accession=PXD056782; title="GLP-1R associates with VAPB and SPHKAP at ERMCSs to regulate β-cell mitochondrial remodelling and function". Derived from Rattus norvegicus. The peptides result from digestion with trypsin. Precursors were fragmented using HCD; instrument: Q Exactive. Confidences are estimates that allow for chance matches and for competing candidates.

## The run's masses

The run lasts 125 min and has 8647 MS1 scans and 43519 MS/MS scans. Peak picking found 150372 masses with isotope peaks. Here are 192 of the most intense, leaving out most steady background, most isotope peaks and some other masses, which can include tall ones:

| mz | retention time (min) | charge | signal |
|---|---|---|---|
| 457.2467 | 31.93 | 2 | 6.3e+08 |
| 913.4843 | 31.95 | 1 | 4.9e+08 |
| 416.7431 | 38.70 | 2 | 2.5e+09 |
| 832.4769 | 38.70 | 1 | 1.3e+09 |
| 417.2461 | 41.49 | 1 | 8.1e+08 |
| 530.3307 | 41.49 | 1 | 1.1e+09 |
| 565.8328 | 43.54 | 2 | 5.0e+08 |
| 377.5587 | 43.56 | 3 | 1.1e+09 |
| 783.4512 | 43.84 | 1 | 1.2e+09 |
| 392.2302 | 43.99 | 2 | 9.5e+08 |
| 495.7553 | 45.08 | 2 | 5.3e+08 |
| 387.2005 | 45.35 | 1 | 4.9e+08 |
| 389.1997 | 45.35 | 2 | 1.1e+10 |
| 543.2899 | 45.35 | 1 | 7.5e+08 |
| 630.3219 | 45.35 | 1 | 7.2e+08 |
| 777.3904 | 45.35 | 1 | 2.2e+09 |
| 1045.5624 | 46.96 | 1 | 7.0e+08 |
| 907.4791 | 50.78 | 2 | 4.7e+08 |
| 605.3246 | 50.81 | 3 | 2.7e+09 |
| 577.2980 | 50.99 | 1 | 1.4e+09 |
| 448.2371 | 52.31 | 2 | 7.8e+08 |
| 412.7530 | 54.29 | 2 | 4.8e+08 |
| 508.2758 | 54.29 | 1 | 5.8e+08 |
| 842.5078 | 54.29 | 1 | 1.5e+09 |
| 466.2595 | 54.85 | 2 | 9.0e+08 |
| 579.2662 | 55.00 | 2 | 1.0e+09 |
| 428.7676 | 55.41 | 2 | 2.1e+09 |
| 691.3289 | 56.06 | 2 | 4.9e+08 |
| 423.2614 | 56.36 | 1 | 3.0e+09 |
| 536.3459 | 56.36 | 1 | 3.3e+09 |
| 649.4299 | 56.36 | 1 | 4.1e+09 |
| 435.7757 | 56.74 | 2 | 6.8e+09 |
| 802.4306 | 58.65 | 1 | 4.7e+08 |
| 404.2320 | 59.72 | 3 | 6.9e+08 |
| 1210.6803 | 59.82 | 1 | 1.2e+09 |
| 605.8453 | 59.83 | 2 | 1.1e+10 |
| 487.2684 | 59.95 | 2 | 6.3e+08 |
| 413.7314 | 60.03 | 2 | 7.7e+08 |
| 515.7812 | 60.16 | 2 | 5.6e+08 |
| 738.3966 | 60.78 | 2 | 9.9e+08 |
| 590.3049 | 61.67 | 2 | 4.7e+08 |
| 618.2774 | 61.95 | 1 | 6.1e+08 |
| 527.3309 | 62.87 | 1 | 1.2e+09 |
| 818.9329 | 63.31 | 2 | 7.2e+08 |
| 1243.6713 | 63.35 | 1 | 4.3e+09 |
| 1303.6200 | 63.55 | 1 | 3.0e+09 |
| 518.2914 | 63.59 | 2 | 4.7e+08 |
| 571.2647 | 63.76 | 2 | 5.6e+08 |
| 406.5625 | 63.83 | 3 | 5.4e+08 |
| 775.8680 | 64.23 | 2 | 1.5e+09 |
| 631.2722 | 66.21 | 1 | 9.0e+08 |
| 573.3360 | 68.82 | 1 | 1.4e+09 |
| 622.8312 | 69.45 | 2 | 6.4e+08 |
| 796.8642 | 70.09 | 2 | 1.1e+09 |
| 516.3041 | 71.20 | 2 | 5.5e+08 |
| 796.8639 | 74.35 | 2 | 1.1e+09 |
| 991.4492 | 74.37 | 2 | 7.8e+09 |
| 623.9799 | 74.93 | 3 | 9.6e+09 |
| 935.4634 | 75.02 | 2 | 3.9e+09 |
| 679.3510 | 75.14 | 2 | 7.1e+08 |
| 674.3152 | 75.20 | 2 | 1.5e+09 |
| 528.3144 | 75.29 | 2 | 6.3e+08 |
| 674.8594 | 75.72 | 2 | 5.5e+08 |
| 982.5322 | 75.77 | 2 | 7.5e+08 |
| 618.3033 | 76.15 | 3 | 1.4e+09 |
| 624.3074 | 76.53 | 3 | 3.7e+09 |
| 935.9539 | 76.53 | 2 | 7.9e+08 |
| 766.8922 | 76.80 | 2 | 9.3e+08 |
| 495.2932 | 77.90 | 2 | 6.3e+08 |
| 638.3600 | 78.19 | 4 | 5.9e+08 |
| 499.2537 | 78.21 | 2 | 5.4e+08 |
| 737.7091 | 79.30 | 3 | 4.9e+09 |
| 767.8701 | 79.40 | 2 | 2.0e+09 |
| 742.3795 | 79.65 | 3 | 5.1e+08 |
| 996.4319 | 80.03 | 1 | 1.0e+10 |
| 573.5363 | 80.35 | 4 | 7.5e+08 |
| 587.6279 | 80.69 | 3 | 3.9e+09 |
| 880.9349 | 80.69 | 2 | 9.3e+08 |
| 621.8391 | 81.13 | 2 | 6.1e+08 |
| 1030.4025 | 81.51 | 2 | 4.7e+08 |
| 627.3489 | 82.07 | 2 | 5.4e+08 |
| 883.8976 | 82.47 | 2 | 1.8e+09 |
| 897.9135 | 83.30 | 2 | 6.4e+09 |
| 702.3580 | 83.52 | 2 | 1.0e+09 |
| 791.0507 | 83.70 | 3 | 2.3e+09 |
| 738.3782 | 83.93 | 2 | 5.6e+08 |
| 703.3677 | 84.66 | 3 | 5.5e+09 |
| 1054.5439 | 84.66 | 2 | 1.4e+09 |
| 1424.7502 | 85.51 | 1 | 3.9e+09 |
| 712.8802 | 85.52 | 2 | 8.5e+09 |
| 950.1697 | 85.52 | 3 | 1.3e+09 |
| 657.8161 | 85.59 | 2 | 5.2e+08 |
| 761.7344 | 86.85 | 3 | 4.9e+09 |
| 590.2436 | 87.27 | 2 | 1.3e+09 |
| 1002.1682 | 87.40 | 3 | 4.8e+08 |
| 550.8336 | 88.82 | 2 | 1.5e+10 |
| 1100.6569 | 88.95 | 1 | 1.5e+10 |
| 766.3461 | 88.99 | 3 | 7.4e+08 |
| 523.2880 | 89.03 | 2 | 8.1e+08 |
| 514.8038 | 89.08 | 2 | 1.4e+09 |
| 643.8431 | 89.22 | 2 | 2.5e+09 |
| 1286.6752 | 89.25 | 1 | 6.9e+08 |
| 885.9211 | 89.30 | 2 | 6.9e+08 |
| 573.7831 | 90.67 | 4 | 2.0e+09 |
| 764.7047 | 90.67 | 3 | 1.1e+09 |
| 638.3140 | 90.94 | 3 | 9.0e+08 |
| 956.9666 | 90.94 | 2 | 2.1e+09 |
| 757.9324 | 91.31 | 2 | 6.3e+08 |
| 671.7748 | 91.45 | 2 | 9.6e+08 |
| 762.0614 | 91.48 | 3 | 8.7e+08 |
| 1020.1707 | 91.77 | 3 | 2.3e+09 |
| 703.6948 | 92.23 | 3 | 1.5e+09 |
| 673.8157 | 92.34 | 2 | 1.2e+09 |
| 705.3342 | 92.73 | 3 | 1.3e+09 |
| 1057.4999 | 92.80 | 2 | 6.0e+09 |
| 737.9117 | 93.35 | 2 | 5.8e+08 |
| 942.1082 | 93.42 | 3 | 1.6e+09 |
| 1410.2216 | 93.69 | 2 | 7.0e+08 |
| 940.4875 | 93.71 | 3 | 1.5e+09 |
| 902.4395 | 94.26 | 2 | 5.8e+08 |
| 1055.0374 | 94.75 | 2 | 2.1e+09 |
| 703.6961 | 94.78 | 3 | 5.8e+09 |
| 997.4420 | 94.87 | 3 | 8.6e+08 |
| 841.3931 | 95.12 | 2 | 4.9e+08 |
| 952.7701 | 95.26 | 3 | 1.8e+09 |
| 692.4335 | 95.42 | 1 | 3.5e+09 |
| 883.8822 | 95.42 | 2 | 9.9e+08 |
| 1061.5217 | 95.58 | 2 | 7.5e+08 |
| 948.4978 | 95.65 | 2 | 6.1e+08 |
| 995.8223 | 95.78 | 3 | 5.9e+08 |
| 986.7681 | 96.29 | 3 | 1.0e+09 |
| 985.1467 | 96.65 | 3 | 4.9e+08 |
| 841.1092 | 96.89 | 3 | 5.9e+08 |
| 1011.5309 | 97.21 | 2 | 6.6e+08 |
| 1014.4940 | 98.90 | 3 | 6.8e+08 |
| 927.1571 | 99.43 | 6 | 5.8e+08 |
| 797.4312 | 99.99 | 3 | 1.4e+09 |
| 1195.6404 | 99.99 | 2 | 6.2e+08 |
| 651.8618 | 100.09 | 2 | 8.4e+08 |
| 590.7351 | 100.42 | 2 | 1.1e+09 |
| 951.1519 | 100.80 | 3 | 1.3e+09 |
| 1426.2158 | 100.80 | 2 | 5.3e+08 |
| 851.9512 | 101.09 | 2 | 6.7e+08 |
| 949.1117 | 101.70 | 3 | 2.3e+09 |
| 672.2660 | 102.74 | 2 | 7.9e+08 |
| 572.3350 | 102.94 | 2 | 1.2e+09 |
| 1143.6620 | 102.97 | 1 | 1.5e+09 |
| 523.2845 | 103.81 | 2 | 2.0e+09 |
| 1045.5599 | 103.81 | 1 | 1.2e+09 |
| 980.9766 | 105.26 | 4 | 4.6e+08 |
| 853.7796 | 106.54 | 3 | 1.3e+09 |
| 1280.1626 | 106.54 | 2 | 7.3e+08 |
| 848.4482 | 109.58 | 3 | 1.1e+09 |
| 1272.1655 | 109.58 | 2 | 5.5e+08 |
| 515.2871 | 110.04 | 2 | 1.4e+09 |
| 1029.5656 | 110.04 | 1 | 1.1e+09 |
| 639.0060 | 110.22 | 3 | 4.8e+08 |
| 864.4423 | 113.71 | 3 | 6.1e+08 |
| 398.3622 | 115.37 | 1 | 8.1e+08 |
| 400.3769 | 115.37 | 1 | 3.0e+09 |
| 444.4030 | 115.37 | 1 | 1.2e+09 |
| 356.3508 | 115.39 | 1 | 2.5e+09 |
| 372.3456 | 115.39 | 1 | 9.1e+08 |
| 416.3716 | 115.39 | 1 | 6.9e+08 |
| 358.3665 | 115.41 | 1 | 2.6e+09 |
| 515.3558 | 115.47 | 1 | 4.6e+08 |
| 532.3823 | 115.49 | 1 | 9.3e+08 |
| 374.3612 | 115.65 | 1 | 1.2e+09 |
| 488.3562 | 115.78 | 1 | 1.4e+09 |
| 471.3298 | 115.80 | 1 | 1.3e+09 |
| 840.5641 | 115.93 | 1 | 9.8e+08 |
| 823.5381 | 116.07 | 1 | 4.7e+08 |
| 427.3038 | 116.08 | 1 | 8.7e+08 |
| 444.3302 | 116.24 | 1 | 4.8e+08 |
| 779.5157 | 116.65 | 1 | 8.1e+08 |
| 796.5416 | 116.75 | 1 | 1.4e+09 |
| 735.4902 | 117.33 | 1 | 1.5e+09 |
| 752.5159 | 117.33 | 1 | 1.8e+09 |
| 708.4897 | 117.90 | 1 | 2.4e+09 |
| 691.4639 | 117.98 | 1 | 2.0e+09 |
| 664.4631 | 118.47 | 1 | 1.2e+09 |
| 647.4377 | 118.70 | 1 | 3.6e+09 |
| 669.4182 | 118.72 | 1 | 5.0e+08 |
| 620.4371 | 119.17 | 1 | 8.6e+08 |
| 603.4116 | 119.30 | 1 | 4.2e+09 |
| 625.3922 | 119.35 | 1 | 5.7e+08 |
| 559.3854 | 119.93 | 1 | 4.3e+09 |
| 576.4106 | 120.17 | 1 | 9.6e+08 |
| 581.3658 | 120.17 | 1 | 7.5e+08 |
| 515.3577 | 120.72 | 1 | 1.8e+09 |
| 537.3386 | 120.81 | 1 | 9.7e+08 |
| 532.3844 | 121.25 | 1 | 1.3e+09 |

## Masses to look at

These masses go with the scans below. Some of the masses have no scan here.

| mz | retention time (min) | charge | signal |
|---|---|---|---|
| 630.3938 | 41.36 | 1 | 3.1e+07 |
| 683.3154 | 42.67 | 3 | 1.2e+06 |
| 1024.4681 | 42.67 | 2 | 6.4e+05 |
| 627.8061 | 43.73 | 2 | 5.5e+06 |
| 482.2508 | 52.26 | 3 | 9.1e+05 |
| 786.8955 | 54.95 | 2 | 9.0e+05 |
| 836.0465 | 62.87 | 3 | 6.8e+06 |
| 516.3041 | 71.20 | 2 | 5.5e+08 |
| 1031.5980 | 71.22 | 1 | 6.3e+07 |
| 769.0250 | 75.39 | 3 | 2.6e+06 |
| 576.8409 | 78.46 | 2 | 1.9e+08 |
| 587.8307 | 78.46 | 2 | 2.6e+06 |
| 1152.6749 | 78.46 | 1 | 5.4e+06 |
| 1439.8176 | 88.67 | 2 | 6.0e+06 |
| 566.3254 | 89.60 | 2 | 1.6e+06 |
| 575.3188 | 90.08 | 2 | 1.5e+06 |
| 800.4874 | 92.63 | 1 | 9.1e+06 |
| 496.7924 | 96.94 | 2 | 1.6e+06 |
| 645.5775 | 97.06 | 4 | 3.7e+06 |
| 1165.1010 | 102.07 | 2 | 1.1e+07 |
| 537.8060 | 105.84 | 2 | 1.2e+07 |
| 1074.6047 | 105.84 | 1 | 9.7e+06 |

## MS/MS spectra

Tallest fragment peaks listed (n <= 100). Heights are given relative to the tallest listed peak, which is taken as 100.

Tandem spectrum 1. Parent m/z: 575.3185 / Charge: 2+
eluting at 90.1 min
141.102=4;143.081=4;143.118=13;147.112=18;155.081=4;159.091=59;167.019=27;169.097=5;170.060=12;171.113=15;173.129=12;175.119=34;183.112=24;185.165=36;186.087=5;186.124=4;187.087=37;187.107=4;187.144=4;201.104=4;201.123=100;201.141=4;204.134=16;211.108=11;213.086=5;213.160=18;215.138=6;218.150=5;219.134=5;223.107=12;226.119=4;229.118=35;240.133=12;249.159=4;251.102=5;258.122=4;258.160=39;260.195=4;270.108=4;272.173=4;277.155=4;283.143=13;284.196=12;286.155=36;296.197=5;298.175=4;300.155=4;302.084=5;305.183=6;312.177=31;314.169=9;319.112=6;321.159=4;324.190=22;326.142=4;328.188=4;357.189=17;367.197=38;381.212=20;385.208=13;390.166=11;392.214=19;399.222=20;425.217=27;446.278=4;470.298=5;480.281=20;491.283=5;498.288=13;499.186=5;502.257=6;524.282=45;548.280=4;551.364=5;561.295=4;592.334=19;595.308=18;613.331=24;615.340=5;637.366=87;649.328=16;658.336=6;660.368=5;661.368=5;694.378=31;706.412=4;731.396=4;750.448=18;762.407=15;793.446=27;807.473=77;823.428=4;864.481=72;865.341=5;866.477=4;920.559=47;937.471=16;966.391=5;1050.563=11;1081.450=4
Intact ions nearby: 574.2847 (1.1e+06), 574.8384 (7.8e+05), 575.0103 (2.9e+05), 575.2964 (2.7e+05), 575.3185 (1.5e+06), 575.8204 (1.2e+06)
Proposed peptide: VWAVVDLYGK
Conf.: 99%
Could also be: nothing close
Annotation: y1 at 147.112 | Imm-W at 159.091 | y2-H2O at 186.124 | y2-NH3 at 187.107 | y2 at 204.134 | a2 at 258.160 | b2 at 286.155 | int VVD at 314.169 | int VDL at 328.188 | b3 at 357.189 | y3 at 367.197 | int AVVD at 385.208 | y4 at 480.281 | y5 at 595.308 | y6 at 694.378 | y7 at 793.446 | y8 at 864.481 | y9 at 1050.563

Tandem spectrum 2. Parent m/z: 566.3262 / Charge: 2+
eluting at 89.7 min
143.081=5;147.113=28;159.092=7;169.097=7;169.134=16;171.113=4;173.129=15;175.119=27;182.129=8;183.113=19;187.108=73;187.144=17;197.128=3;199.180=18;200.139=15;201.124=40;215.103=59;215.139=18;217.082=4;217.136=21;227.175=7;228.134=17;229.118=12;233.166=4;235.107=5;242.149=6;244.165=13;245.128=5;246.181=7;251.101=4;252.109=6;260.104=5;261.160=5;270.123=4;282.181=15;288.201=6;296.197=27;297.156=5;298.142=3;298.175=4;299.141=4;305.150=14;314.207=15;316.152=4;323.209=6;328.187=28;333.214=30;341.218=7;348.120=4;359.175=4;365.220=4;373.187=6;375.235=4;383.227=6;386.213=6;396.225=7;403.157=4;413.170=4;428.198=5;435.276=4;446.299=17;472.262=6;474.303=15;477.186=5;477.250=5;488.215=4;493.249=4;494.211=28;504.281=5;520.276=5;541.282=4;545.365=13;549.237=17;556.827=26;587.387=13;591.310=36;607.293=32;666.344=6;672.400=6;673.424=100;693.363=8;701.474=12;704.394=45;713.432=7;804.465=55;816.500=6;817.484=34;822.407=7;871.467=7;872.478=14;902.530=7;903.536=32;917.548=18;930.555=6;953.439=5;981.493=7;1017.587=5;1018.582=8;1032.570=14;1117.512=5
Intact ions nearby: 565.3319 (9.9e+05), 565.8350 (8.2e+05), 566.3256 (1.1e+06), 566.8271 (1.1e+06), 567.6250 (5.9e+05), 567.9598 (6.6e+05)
Proposed peptide: VDIMGAVISVK
Conf.: 99%
Could also be: nothing close
Annotation: y1 at 147.113 | a2 at 187.108 | b2 at 215.103 | int GAV at 228.134 | y2 at 246.181 | int MGA at 260.104 | b3 at 328.187 | y3 at 333.214 | int GAVI at 341.218 | int MGAV at 359.175 | int IMGA at 373.187 | y4 at 446.299 | y5 at 545.365 | y7 at 673.424 | y8 at 804.465 | y9 at 917.548 | y10 at 1032.570

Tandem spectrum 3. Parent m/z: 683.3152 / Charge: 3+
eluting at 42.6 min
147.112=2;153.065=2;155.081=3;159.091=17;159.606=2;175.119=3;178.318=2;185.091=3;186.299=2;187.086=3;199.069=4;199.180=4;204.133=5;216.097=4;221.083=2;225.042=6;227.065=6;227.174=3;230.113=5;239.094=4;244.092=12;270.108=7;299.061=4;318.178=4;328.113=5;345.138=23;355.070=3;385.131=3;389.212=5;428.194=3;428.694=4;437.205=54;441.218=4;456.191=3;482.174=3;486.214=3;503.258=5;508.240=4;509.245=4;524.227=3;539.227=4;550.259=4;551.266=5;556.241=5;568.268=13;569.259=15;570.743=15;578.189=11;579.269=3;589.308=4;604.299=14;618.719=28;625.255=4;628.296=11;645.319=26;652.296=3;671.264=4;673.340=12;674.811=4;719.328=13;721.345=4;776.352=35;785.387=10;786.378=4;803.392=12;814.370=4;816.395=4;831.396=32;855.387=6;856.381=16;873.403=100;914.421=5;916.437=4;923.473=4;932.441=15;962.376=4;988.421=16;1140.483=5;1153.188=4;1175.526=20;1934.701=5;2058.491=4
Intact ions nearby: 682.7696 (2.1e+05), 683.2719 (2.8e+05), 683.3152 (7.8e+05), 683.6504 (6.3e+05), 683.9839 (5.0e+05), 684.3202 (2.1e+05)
Proposed peptide: KTEQSAWTQDPGDTNANGK
Conf.: 99%
Could also be: nothing close
Annotation: y1 at 147.112 | int PG at 155.081 | Imm-W at 159.091 | y2 at 204.133 | int QS at 216.097 | int TQ at 230.113 | int QD at 244.092 | int DPG at 270.108 | y3 at 318.178 | int EQS at 345.138 | int DPGD at 385.131 | y4 at 389.212 | y9-H2O²⁺ at 428.194 | y9-NH3²⁺ at 428.694 | y9²⁺ at 437.205 | y5 at 503.258 | b10-H2O²⁺ at 579.269 | y6 at 604.299 | b6-NH3 at 628.296 | b6 at 645.319 | y7 at 719.328 | y8 at 776.352 | b7-NH3 at 814.370 | b7 at 831.396 | y9-H2O at 855.387 | y9-NH3 at 856.381 | y9 at 873.403 | b8-H2O at 914.421 | b8 at 932.441 | y10 at 988.421 | b10 at 1175.526

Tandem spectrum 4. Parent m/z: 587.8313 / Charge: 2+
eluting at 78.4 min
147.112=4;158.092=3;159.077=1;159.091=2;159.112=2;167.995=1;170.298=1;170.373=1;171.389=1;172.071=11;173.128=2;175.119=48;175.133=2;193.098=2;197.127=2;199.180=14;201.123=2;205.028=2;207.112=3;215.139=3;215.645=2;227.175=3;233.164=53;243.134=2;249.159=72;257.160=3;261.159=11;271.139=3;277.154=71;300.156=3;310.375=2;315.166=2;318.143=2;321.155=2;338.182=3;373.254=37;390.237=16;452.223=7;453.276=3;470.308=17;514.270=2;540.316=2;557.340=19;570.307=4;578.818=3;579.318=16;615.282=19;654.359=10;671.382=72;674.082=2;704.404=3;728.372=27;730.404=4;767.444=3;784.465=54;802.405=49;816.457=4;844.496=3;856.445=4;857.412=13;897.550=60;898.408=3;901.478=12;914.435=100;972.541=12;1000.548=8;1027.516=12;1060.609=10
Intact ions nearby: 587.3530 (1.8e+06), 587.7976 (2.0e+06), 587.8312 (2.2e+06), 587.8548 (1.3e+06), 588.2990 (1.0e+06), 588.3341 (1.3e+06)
Proposed peptide: NGVAPIIDVVR plus a sodium ion in place of a proton (+21.982 Da), site not determined
Conf.: 50%
Could also be: TRVLSQESVR, 15%
Annotation for the leading candidate: y1-NH3 at 158.092 | b2 at 172.071 | y1 at 175.119 | y2-NH3 at 257.160 | b3 at 271.139 | y3 at 373.254 | parent-NH3²⁺ at 579.318 | b8 at 802.405 | y7-NH3 at 816.457 | b9 at 901.478 | a10 at 972.541 | b10 at 1000.548 | y10 at 1060.609

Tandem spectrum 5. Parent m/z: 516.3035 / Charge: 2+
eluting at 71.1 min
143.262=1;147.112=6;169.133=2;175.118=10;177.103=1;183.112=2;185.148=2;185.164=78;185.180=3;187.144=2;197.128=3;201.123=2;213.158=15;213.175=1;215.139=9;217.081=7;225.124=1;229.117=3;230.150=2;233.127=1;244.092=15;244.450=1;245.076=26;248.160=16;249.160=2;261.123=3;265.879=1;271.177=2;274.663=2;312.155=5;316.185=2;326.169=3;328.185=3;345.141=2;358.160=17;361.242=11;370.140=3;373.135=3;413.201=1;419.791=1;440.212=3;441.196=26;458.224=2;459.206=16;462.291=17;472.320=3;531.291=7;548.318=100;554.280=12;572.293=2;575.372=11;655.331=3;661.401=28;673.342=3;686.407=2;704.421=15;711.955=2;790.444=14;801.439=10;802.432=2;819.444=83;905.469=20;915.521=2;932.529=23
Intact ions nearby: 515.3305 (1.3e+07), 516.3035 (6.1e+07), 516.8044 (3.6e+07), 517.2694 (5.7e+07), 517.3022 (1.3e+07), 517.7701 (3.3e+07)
Proposed peptide: VLDELTLTK
Conf.: 99%
Could also be: nothing close
Annotation: y1 at 147.112 | a2 at 185.164 | int LT-CO at 187.144 | int LT-H2O at 197.128 | int LD-CO at 201.123 | b2 at 213.158 | int LT at 215.139 | int DE-CO at 217.081 | int LD at 229.117 | y2-H2O at 230.150 | int DE at 245.076 | y2 at 248.160 | int TLT at 316.185 | b3 at 328.185 | int LDE at 358.160 | y3 at 361.242 | int DELT at 459.206 | y4 at 462.291 | y5 at 575.372 | y6-H2O at 686.407 | y6 at 704.421 | y7-H2O at 801.439 | y7 at 819.444 | y8 at 932.529
Likely co-fragmented peptide: GADELPYLR, 2+, precursor 517.27. Ions: y1 at 175.118 | b3 at 244.092 | b4 at 373.135 | y4 at 548.318 | y5 at 661.401 | y6 at 790.444 | y7 at 905.469

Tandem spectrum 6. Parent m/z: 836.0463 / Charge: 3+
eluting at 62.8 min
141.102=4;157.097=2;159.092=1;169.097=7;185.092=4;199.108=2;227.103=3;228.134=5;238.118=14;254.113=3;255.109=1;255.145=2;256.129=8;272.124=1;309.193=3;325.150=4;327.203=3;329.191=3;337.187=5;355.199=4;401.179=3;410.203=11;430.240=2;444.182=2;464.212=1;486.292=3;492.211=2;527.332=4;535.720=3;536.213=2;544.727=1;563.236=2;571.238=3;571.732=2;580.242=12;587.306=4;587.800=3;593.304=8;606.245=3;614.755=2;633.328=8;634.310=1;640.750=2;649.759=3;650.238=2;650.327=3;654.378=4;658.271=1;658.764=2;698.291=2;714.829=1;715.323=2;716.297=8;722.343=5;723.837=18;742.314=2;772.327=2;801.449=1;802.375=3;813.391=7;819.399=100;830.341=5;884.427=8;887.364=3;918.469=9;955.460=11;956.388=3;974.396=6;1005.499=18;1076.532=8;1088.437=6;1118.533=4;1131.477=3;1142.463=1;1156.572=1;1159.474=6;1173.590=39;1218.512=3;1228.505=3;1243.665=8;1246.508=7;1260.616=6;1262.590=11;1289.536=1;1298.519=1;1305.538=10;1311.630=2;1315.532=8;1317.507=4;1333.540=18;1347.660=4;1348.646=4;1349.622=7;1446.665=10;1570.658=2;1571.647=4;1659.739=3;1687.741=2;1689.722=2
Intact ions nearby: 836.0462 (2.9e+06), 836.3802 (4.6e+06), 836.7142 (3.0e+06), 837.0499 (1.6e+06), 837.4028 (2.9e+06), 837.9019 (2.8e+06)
Proposed peptide: ERDWENGSNASSPASVPEYTGPR
Conf.: 99%
Could also be: nothing close
Annotation: int PA-CO at 141.102 | int SP-CO at 157.097 | Imm-W at 159.092 | int PA at 169.097 | int SP at 185.092 | int PE-CO at 199.108 | int PE at 227.103 | int SPA-H2O at 238.118 | int SSP-H2O at 254.113 | y2-NH3 at 255.145 | int SPA at 256.129 | int SSP at 272.124 | y3 at 329.191 | int PASV at 355.199 | b3 at 401.179 | y7²⁺ at 410.203 | y4 at 430.240 | b7²⁺ at 444.182 | b9-H2O²⁺ at 535.720 | b9-NH3²⁺ at 536.213 | b9²⁺ at 544.727 | b10-H2O²⁺ at 571.238 | b10-NH3²⁺ at 571.732 | b10²⁺ at 580.242 | y5 at 593.304 | b11-H2O²⁺ at 614.755 | b12-H2O²⁺ at 658.271 | b12-NH3²⁺ at 658.764 | b5-H2O at 698.291 | b5 at 716.297 | y6 at 722.343 | b14-H2O²⁺ at 742.314 | y7-NH3 at 802.375 | y7 at 819.399 | b6 at 830.341 | b7 at 887.364 | y8 at 918.469 | b8-H2O at 956.388 | b8 at 974.396 | y9 at 1005.499 | y10 at 1076.532 | b9 at 1088.437 | a10 at 1131.477 | y11-NH3 at 1156.572 | b10 at 1159.474 | y11 at 1173.590 | a11 at 1218.512 | b11-H2O at 1228.505 | b11 at 1246.508 | y12 at 1260.616 | a12 at 1305.538 | b12-H2O at 1315.532 | b12 at 1333.540 | y13 at 1347.660 | b15-H2O at 1570.658 | b15-NH3 at 1571.647 | a16 at 1659.739 | b16 at 1687.741

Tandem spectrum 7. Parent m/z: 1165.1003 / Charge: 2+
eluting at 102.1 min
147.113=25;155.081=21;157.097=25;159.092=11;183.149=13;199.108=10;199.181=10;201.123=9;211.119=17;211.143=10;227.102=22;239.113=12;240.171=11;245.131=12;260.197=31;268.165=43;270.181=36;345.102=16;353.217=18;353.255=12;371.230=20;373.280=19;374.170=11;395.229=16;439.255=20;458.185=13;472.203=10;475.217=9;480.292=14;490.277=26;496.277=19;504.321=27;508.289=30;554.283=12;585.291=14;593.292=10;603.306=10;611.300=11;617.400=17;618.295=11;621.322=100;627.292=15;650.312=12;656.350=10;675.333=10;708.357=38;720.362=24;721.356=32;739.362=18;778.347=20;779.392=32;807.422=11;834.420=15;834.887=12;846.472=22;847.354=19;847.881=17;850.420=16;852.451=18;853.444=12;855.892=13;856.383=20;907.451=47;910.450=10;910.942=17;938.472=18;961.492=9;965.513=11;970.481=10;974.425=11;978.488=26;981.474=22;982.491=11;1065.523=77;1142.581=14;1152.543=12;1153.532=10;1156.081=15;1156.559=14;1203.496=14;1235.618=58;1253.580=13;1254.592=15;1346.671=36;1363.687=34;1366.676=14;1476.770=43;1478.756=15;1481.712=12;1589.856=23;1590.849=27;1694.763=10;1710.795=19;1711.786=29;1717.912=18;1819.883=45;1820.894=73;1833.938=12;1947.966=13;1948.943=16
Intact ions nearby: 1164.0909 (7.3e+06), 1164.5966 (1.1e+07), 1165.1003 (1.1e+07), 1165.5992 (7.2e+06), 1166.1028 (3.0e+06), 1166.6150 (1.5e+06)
Proposed peptide: GPLLDDGALLQAVSAGAASPEFTK via the M+1 peak
Conf.: 90%
Could also be: nothing close
Annotation: y1 at 147.113 | b2 at 155.081 | int PL-CO at 183.149 | int PE-CO at 199.108 | int PL at 211.143 | int PE at 227.102 | a3 at 240.171 | b3 at 268.165 | int PEF at 374.170 | y3 at 395.229 | int PLLD at 439.255 | int PEFT at 475.217 | b5 at 496.277 | int PLLDD at 554.283 | b6-H2O at 593.292 | y5-H2O at 603.306 | b6 at 611.300 | y5 at 621.322 | b7-H2O at 650.312 | y6 at 708.357 | b8-H2O at 721.356 | b8 at 739.362 | y7 at 779.392 | y8 at 850.420 | b9 at 852.451 | y9 at 907.451 | y10 at 978.488 | y11 at 1065.523 | parent-NH3²⁺ at 1156.081 | y13 at 1235.618 | y14-NH3 at 1346.671 | y14 at 1363.687 | y15 at 1476.770 | y16 at 1589.856 | y16 M+1 at 1590.849 | y18 at 1717.912 | y20 at 1947.966

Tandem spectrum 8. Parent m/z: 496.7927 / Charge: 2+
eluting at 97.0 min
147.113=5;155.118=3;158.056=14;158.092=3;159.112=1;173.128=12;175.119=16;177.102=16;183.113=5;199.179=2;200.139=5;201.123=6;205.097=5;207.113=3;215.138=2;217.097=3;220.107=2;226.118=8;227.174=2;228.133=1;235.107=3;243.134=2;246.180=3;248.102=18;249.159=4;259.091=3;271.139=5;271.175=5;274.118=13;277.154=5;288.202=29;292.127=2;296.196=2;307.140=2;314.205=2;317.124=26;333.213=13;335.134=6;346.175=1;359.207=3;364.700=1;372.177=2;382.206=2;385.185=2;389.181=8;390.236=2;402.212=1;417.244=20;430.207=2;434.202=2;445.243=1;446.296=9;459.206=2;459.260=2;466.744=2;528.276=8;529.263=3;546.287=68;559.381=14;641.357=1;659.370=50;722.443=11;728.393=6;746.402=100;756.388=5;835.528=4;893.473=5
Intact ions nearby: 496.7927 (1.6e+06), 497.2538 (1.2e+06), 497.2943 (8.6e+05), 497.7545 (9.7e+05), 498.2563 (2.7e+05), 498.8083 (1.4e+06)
Proposed peptide: [Carbamyl]-NLYIISVK
Conf.: 40%
Could also be: nothing close
Annotation: y1 at 147.113 | b1 at 158.056 | y4-NH3²⁺ at 215.138 | y2 at 246.180 | b2 at 271.139 | y3 at 333.213 | b3 at 434.202 | y4 at 446.296 | y5 at 559.381 | y6 at 722.443 | y7 at 835.528

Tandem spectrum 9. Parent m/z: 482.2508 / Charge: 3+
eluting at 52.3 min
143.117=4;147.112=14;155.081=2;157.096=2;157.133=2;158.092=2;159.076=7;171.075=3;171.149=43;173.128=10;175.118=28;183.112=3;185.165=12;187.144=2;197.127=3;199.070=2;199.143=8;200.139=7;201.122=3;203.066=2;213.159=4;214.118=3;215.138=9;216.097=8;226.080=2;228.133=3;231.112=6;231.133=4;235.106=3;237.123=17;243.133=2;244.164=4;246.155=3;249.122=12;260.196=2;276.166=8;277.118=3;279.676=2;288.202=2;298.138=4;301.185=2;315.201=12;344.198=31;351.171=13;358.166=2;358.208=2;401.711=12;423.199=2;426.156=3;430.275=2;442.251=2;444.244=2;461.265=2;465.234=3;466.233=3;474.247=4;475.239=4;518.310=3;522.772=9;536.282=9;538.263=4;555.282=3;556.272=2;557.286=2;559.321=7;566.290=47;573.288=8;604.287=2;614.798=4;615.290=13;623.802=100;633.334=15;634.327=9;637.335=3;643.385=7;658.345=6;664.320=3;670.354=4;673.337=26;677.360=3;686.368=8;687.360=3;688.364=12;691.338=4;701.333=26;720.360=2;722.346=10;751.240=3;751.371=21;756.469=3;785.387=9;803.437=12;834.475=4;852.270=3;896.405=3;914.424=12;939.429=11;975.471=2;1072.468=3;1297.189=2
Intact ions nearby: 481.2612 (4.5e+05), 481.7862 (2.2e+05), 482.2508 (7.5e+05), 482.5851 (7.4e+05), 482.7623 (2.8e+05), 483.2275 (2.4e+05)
Proposed peptide: VVDSIEDEVQRR
Conf.: 99%
Could also be: nothing close
Annotation: y1-NH3 at 158.092 | a2 at 171.149 | int SI-CO at 173.128 | y1 at 175.118 | int SI-H2O at 183.112 | b2 at 199.143 | int VQ-CO at 200.139 | int SI at 201.122 | int DS at 203.066 | int IE-CO at 215.138 | int VQ at 228.133 | int IE at 243.133 | y4²⁺ at 279.676 | y5²⁺ at 344.198 | y6²⁺ at 401.711 | y3-NH3 at 442.251 | y7²⁺ at 466.233 | y8²⁺ at 522.772 | y9-H2O²⁺ at 557.286 | y9²⁺ at 566.290 | y10-H2O²⁺ at 614.798 | y10-NH3²⁺ at 615.290 | y10²⁺ at 623.802 | y11²⁺ at 673.337 | y6-NH3 at 785.387 | y7-NH3 at 914.424

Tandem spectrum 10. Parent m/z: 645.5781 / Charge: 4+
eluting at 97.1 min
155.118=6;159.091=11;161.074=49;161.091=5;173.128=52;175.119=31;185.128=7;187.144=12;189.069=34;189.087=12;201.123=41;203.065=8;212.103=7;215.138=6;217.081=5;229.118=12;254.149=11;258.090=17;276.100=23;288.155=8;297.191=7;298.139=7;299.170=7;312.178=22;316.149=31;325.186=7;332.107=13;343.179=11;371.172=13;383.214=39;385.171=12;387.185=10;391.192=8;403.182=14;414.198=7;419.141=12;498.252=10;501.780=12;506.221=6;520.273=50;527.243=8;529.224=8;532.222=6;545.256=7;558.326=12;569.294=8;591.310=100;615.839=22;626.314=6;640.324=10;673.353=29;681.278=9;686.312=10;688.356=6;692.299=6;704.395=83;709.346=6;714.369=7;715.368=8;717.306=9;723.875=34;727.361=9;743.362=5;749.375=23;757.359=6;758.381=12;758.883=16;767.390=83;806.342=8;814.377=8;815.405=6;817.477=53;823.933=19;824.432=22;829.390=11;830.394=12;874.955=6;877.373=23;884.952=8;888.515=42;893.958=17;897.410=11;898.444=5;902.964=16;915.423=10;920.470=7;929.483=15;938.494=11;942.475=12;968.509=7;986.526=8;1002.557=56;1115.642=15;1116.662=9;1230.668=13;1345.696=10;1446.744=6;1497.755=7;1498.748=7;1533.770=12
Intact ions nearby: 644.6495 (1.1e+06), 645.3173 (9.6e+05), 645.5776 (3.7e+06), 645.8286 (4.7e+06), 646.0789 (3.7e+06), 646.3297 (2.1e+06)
Proposed peptide: GMSISDLAGTLSTDDLNALIAHAHR
Conf.: 99%
Could also be: nothing close
Annotation: a2 at 161.074 | int ST-CO at 161.091 | int SI-CO at 173.128 | y1 at 175.119 | int LA at 185.128 | int TL-CO at 187.144 | b2 at 189.069 | int ST at 189.087 | int SI at 201.123 | int SD at 203.065 | int TL at 215.138 | int TD at 217.081 | int DL at 229.118 | b3-H2O at 258.090 | b3 at 276.100 | int SIS at 288.155 | int ISD-H2O at 298.139 | int LNA at 299.170 | y2 at 312.178 | int ISD at 316.149 | int TDD at 332.107 | b4-H2O at 371.172 | y3 at 383.214 | int SDLA at 387.185 | int SISD at 403.182 | int DLNA at 414.198 | int STDD at 419.141 | y9²⁺ at 501.780 | y4 at 520.273 | y10²⁺ at 558.326 | y5 at 591.310 | y11²⁺ at 615.839 | y12²⁺ at 673.353 | b7-H2O at 686.312 | y6 at 704.395 | y13-NH3²⁺ at 715.368 | y13²⁺ at 723.875 | b8-H2O at 757.359 | y14-H2O²⁺ at 758.381 | y14-NH3²⁺ at 758.883 | y14²⁺ at 767.390 | b9-H2O at 814.377 | y7 at 817.477 | y15²⁺ at 823.933 | y15²⁺ M+1 at 824.432 | y8 at 888.515 | y17-H2O²⁺ at 893.958 | y17²⁺ at 902.964 | b10-H2O at 915.423 | y18-H2O²⁺ at 929.483 | y18²⁺ at 938.494 | y9 at 1002.557 | y10 at 1115.642 | y11 at 1230.668 | y12 at 1345.696 | y13 at 1446.744 | y14 at 1533.770

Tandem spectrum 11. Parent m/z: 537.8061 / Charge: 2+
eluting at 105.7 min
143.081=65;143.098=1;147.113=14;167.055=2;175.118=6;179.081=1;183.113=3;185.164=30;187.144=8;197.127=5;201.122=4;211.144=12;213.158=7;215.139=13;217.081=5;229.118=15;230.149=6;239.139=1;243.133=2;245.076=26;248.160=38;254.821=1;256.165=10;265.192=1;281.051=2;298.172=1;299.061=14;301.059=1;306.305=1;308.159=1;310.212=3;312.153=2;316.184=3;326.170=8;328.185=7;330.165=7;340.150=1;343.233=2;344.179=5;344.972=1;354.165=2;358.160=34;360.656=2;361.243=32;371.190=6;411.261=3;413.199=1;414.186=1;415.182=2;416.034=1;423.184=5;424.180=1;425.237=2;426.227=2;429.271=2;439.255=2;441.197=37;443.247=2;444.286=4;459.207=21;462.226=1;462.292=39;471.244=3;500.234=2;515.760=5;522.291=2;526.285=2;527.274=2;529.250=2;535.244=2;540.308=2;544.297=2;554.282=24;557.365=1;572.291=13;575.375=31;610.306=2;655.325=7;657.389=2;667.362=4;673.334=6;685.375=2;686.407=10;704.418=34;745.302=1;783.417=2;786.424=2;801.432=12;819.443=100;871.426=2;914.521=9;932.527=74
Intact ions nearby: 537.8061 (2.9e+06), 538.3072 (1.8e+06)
Against scan 5, the neutral mass is about 43.01 Da heavier. Recurring here: that scan's y1, y2, y3, y4, y5, y6, y7 and y8. Shifted by that mass: scan 5's b2 to 256.165, b3 to 371.190.
Proposed peptide: [Carbamyl]-VLDELTLTK
Conf.: 90%
Could also be: nothing close
Annotation: b1 at 143.081 | y1 at 147.113 | int LT-CO at 187.144 | int LT-H2O at 197.127 | int LD-CO at 201.122 | int LT at 215.139 | int DE-CO at 217.081 | int LD at 229.118 | y2-H2O at 230.149 | int EL at 243.133 | int DE at 245.076 | y2 at 248.160 | b2 at 256.165 | int TLT at 316.184 | int ELT-H2O at 326.170 | int LDE-H2O at 340.150 | y3-H2O at 343.233 | int ELT at 344.179 | int LDE at 358.160 | y3 at 361.243 | b3 at 371.190 | int LTLT at 429.271 | int DELT at 459.207 | y4 at 462.292 | int LDEL at 471.244 | b4 at 500.234 | y5-H2O at 557.365 | y5 at 575.375 | y6-H2O at 686.407 | y6 at 704.418 | y7-H2O at 801.432 | y7 at 819.443 | y8-H2O at 914.521 | y8 at 932.527

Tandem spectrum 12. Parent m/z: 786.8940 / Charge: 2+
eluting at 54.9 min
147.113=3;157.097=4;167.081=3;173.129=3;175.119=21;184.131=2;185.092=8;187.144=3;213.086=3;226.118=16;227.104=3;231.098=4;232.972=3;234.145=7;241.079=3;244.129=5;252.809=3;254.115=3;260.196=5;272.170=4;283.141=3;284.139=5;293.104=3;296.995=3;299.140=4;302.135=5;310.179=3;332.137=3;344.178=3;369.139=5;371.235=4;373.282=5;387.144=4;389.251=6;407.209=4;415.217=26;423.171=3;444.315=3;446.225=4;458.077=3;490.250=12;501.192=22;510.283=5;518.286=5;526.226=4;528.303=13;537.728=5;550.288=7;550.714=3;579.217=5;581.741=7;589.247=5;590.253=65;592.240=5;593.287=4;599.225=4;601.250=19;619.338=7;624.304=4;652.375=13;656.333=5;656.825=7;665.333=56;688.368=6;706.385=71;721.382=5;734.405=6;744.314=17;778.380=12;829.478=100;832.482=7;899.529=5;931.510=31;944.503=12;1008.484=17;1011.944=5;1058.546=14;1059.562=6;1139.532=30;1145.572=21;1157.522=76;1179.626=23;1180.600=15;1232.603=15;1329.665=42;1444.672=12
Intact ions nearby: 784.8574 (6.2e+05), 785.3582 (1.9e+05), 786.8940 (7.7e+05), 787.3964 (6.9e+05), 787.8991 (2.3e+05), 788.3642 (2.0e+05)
Proposed peptide: unidentified

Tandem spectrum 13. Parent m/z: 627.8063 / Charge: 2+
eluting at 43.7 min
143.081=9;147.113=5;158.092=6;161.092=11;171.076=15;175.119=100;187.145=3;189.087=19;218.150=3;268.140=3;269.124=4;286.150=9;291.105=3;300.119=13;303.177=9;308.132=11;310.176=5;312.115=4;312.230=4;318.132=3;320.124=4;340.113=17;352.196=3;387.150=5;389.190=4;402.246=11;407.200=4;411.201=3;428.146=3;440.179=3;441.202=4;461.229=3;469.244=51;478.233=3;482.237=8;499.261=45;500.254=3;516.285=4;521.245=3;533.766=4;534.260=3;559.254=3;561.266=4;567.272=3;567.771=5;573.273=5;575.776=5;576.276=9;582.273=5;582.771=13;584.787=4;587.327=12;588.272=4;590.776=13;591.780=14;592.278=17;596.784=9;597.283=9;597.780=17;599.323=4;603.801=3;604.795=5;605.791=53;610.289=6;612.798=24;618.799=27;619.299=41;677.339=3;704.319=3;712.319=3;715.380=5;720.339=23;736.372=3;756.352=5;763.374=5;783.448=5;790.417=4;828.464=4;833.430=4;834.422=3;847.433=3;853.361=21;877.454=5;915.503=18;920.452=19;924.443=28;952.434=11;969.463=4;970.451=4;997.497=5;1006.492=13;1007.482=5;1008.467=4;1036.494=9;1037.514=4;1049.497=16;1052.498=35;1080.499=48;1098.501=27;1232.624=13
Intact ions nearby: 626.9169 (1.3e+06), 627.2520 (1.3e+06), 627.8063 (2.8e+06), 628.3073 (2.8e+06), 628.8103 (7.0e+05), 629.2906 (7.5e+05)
Proposed peptide: STESLQANVQR plus a sodium ion in place of a proton (+21.982 Da), site not determined
Conf.: 90%
Could also be: nothing close
Annotation: y1-NH3 at 158.092 | a2 at 161.092 | b2-H2O at 171.076 | y1 at 175.119 | b2 at 189.087 | y2-NH3 at 286.150 | y2 at 303.177 | a3 at 312.115 | b3 at 340.113 | y3 at 402.246 | y4-NH3 at 499.261 | y4 at 516.285 | y9²⁺ at 533.766 | y10-NH3²⁺ at 575.776 | y5 at 587.327 | parent-H2O²⁺ at 618.799 | parent-NH3²⁺ at 619.299 | y6 at 715.380 | y7 at 828.464 | b8 at 853.361 | y8 at 915.503 | a9 at 924.443 | b9 at 952.434 | y9-NH3 at 1049.497 | a10 at 1052.498 | b10 at 1080.499

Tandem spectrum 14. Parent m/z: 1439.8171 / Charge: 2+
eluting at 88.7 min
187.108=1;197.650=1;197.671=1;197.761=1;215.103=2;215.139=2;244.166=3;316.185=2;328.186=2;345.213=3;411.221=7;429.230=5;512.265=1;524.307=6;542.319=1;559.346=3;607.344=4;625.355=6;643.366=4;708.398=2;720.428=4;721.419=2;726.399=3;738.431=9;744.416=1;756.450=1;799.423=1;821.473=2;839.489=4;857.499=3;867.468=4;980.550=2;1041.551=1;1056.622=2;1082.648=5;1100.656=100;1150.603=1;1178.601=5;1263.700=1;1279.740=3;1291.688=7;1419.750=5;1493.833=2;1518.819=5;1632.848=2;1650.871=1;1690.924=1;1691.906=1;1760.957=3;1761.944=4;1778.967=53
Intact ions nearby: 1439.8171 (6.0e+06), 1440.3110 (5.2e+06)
Proposed peptide: unknown

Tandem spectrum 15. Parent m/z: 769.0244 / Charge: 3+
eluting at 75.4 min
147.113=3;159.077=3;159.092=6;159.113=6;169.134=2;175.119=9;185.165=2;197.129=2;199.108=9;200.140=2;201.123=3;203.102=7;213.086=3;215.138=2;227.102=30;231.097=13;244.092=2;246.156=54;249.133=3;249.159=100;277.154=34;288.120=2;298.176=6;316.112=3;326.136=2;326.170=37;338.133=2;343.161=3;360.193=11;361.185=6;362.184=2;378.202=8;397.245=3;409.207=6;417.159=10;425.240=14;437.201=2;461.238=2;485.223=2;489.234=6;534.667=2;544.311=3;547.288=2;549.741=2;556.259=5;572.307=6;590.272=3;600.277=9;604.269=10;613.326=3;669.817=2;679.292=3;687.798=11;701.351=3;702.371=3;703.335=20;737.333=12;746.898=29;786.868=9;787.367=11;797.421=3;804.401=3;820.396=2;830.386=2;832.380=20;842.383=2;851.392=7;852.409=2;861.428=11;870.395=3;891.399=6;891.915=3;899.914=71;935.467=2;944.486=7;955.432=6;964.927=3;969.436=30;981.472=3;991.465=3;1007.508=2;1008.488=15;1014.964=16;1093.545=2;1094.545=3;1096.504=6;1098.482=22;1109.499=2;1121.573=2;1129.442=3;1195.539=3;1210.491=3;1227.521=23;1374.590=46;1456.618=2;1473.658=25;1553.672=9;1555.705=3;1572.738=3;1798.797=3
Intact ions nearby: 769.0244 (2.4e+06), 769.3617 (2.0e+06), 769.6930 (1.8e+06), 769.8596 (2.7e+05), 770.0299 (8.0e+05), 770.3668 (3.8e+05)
Proposed peptide: YITEPEVVFEEHEVNEDAR
Conf.: 99%
Could also be: nothing close
Annotation: y1 at 175.119 | int IT-H2O at 197.129 | int EP-CO at 199.108 | int TE-CO at 203.102 | int TE-H2O at 213.086 | int IT at 215.138 | int EP at 227.102 | int TE at 231.097 | int NE at 244.092 | y2 at 246.156 | a2 at 249.159 | b2 at 277.154 | int EDA at 316.112 | int PEV at 326.170 | int EVN at 343.161 | b3-H2O at 360.193 | y3 at 361.185 | b3 at 378.202 | int PEVV at 425.240 | y8²⁺ at 485.223 | b4-H2O at 489.234 | y9²⁺ at 549.741 | int PEVVF at 572.307 | y5 at 604.269 | y11-NH3²⁺ at 679.292 | y11²⁺ at 687.798 | int PEVVFE at 701.351 | y6 at 703.335 | y12²⁺ at 737.333 | y13²⁺ at 786.868 | y13²⁺ M+1 at 787.367 | y7 at 832.380 | y15-NH3²⁺ at 891.399 | y15²⁺ at 899.914 | y16-H2O²⁺ at 955.432 | y8 at 969.436 | y17²⁺ at 1014.964 | y9 at 1098.482 | y10-NH3 at 1210.491 | y10 at 1227.521 | y11 at 1374.590 | y12-NH3 at 1456.618 | y12 at 1473.658 | y13-NH3 at 1555.705 | y13 at 1572.738

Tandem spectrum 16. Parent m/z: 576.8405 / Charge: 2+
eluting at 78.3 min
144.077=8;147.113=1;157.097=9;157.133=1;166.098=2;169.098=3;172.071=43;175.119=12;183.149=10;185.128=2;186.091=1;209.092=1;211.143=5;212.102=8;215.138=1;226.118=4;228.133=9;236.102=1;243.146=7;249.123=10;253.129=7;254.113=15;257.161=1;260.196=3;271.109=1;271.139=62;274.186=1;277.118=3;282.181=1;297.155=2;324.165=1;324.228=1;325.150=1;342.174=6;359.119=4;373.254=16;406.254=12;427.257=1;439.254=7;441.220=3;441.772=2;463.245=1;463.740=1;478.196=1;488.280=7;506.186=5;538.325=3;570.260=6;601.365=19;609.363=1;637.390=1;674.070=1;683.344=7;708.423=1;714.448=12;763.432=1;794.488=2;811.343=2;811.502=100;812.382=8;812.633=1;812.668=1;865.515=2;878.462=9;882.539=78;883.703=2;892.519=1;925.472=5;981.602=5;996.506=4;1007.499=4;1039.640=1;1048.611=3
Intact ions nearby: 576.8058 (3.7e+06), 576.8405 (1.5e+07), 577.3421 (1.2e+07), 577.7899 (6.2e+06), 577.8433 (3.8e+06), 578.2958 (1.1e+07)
Proposed peptide: NGVAPIIDVVR
Conf.: 99%
Could also be: nothing close
Annotation: a2 at 144.077 | int GV at 157.097 | int AP at 169.098 | b2 at 172.071 | y1 at 175.119 | int PI-CO at 183.149 | int PI at 211.143 | int GVA at 228.133 | a3 at 243.146 | b3-H2O at 253.129 | b3-NH3 at 254.113 | y2-NH3 at 257.161 | b3 at 271.139 | y2 at 274.186 | int API at 282.181 | b4-H2O at 324.165 | int PII at 324.228 | b4-NH3 at 325.150 | b4 at 342.174 | y3 at 373.254 | y7²⁺ at 406.254 | int IDVV at 427.257 | int PIID at 439.254 | y8²⁺ at 441.772 | y4 at 488.280 | int PIIDV at 538.325 | y5 at 601.365 | int PIIDVV at 637.390 | y6 at 714.448 | y7 at 811.502 | y8-NH3 at 865.515 | y8 at 882.539 | y9 at 981.602

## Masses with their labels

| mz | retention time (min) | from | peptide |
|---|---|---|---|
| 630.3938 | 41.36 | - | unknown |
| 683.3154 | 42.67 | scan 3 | KTEQSAWTQDPGDTNANGK |
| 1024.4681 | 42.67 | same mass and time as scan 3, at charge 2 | KTEQSAWTQDPGDTNANGK |
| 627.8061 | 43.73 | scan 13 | STESLQANVQR and a sodium ion in place of a proton (+21.982 Da), position not fixed by the fragments |
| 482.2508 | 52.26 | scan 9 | VVDSIEDEVQRR |
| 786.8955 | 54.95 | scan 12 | unknown |
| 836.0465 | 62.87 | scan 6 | ERDWENGSNASSPASVPEYTGPR |
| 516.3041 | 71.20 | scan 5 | VLDELTLTK |
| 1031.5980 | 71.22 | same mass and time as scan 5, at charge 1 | VLDELTLTK |
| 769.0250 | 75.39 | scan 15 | YITEPEVVFEEHEVNEDAR |
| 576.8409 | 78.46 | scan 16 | NGVAPIIDVVR |
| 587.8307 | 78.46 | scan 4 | NGVAPIIDVVR with a sodium ion in place of a proton (+21.982 Da); the site is not settled (uncertain) |
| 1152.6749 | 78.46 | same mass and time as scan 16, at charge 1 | NGVAPIIDVVR |
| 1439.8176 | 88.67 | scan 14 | unknown |
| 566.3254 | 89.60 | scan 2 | VDIMGAVISVK |
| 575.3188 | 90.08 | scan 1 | VWAVVDLYGK |
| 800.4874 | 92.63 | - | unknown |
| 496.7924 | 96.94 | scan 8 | [Carbamyl]-NLYIISVK (only a guess) |
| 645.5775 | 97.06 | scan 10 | GMSISDLAGTLSTDDLNALIAHAHR |
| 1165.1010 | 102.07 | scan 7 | GPLLDDGALLQAVSAGAASPEFTK via the M+1 peak |
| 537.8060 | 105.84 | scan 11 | [Carbamyl]-VLDELTLTK |
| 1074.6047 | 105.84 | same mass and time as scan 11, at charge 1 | [Carbamyl]-VLDELTLTK |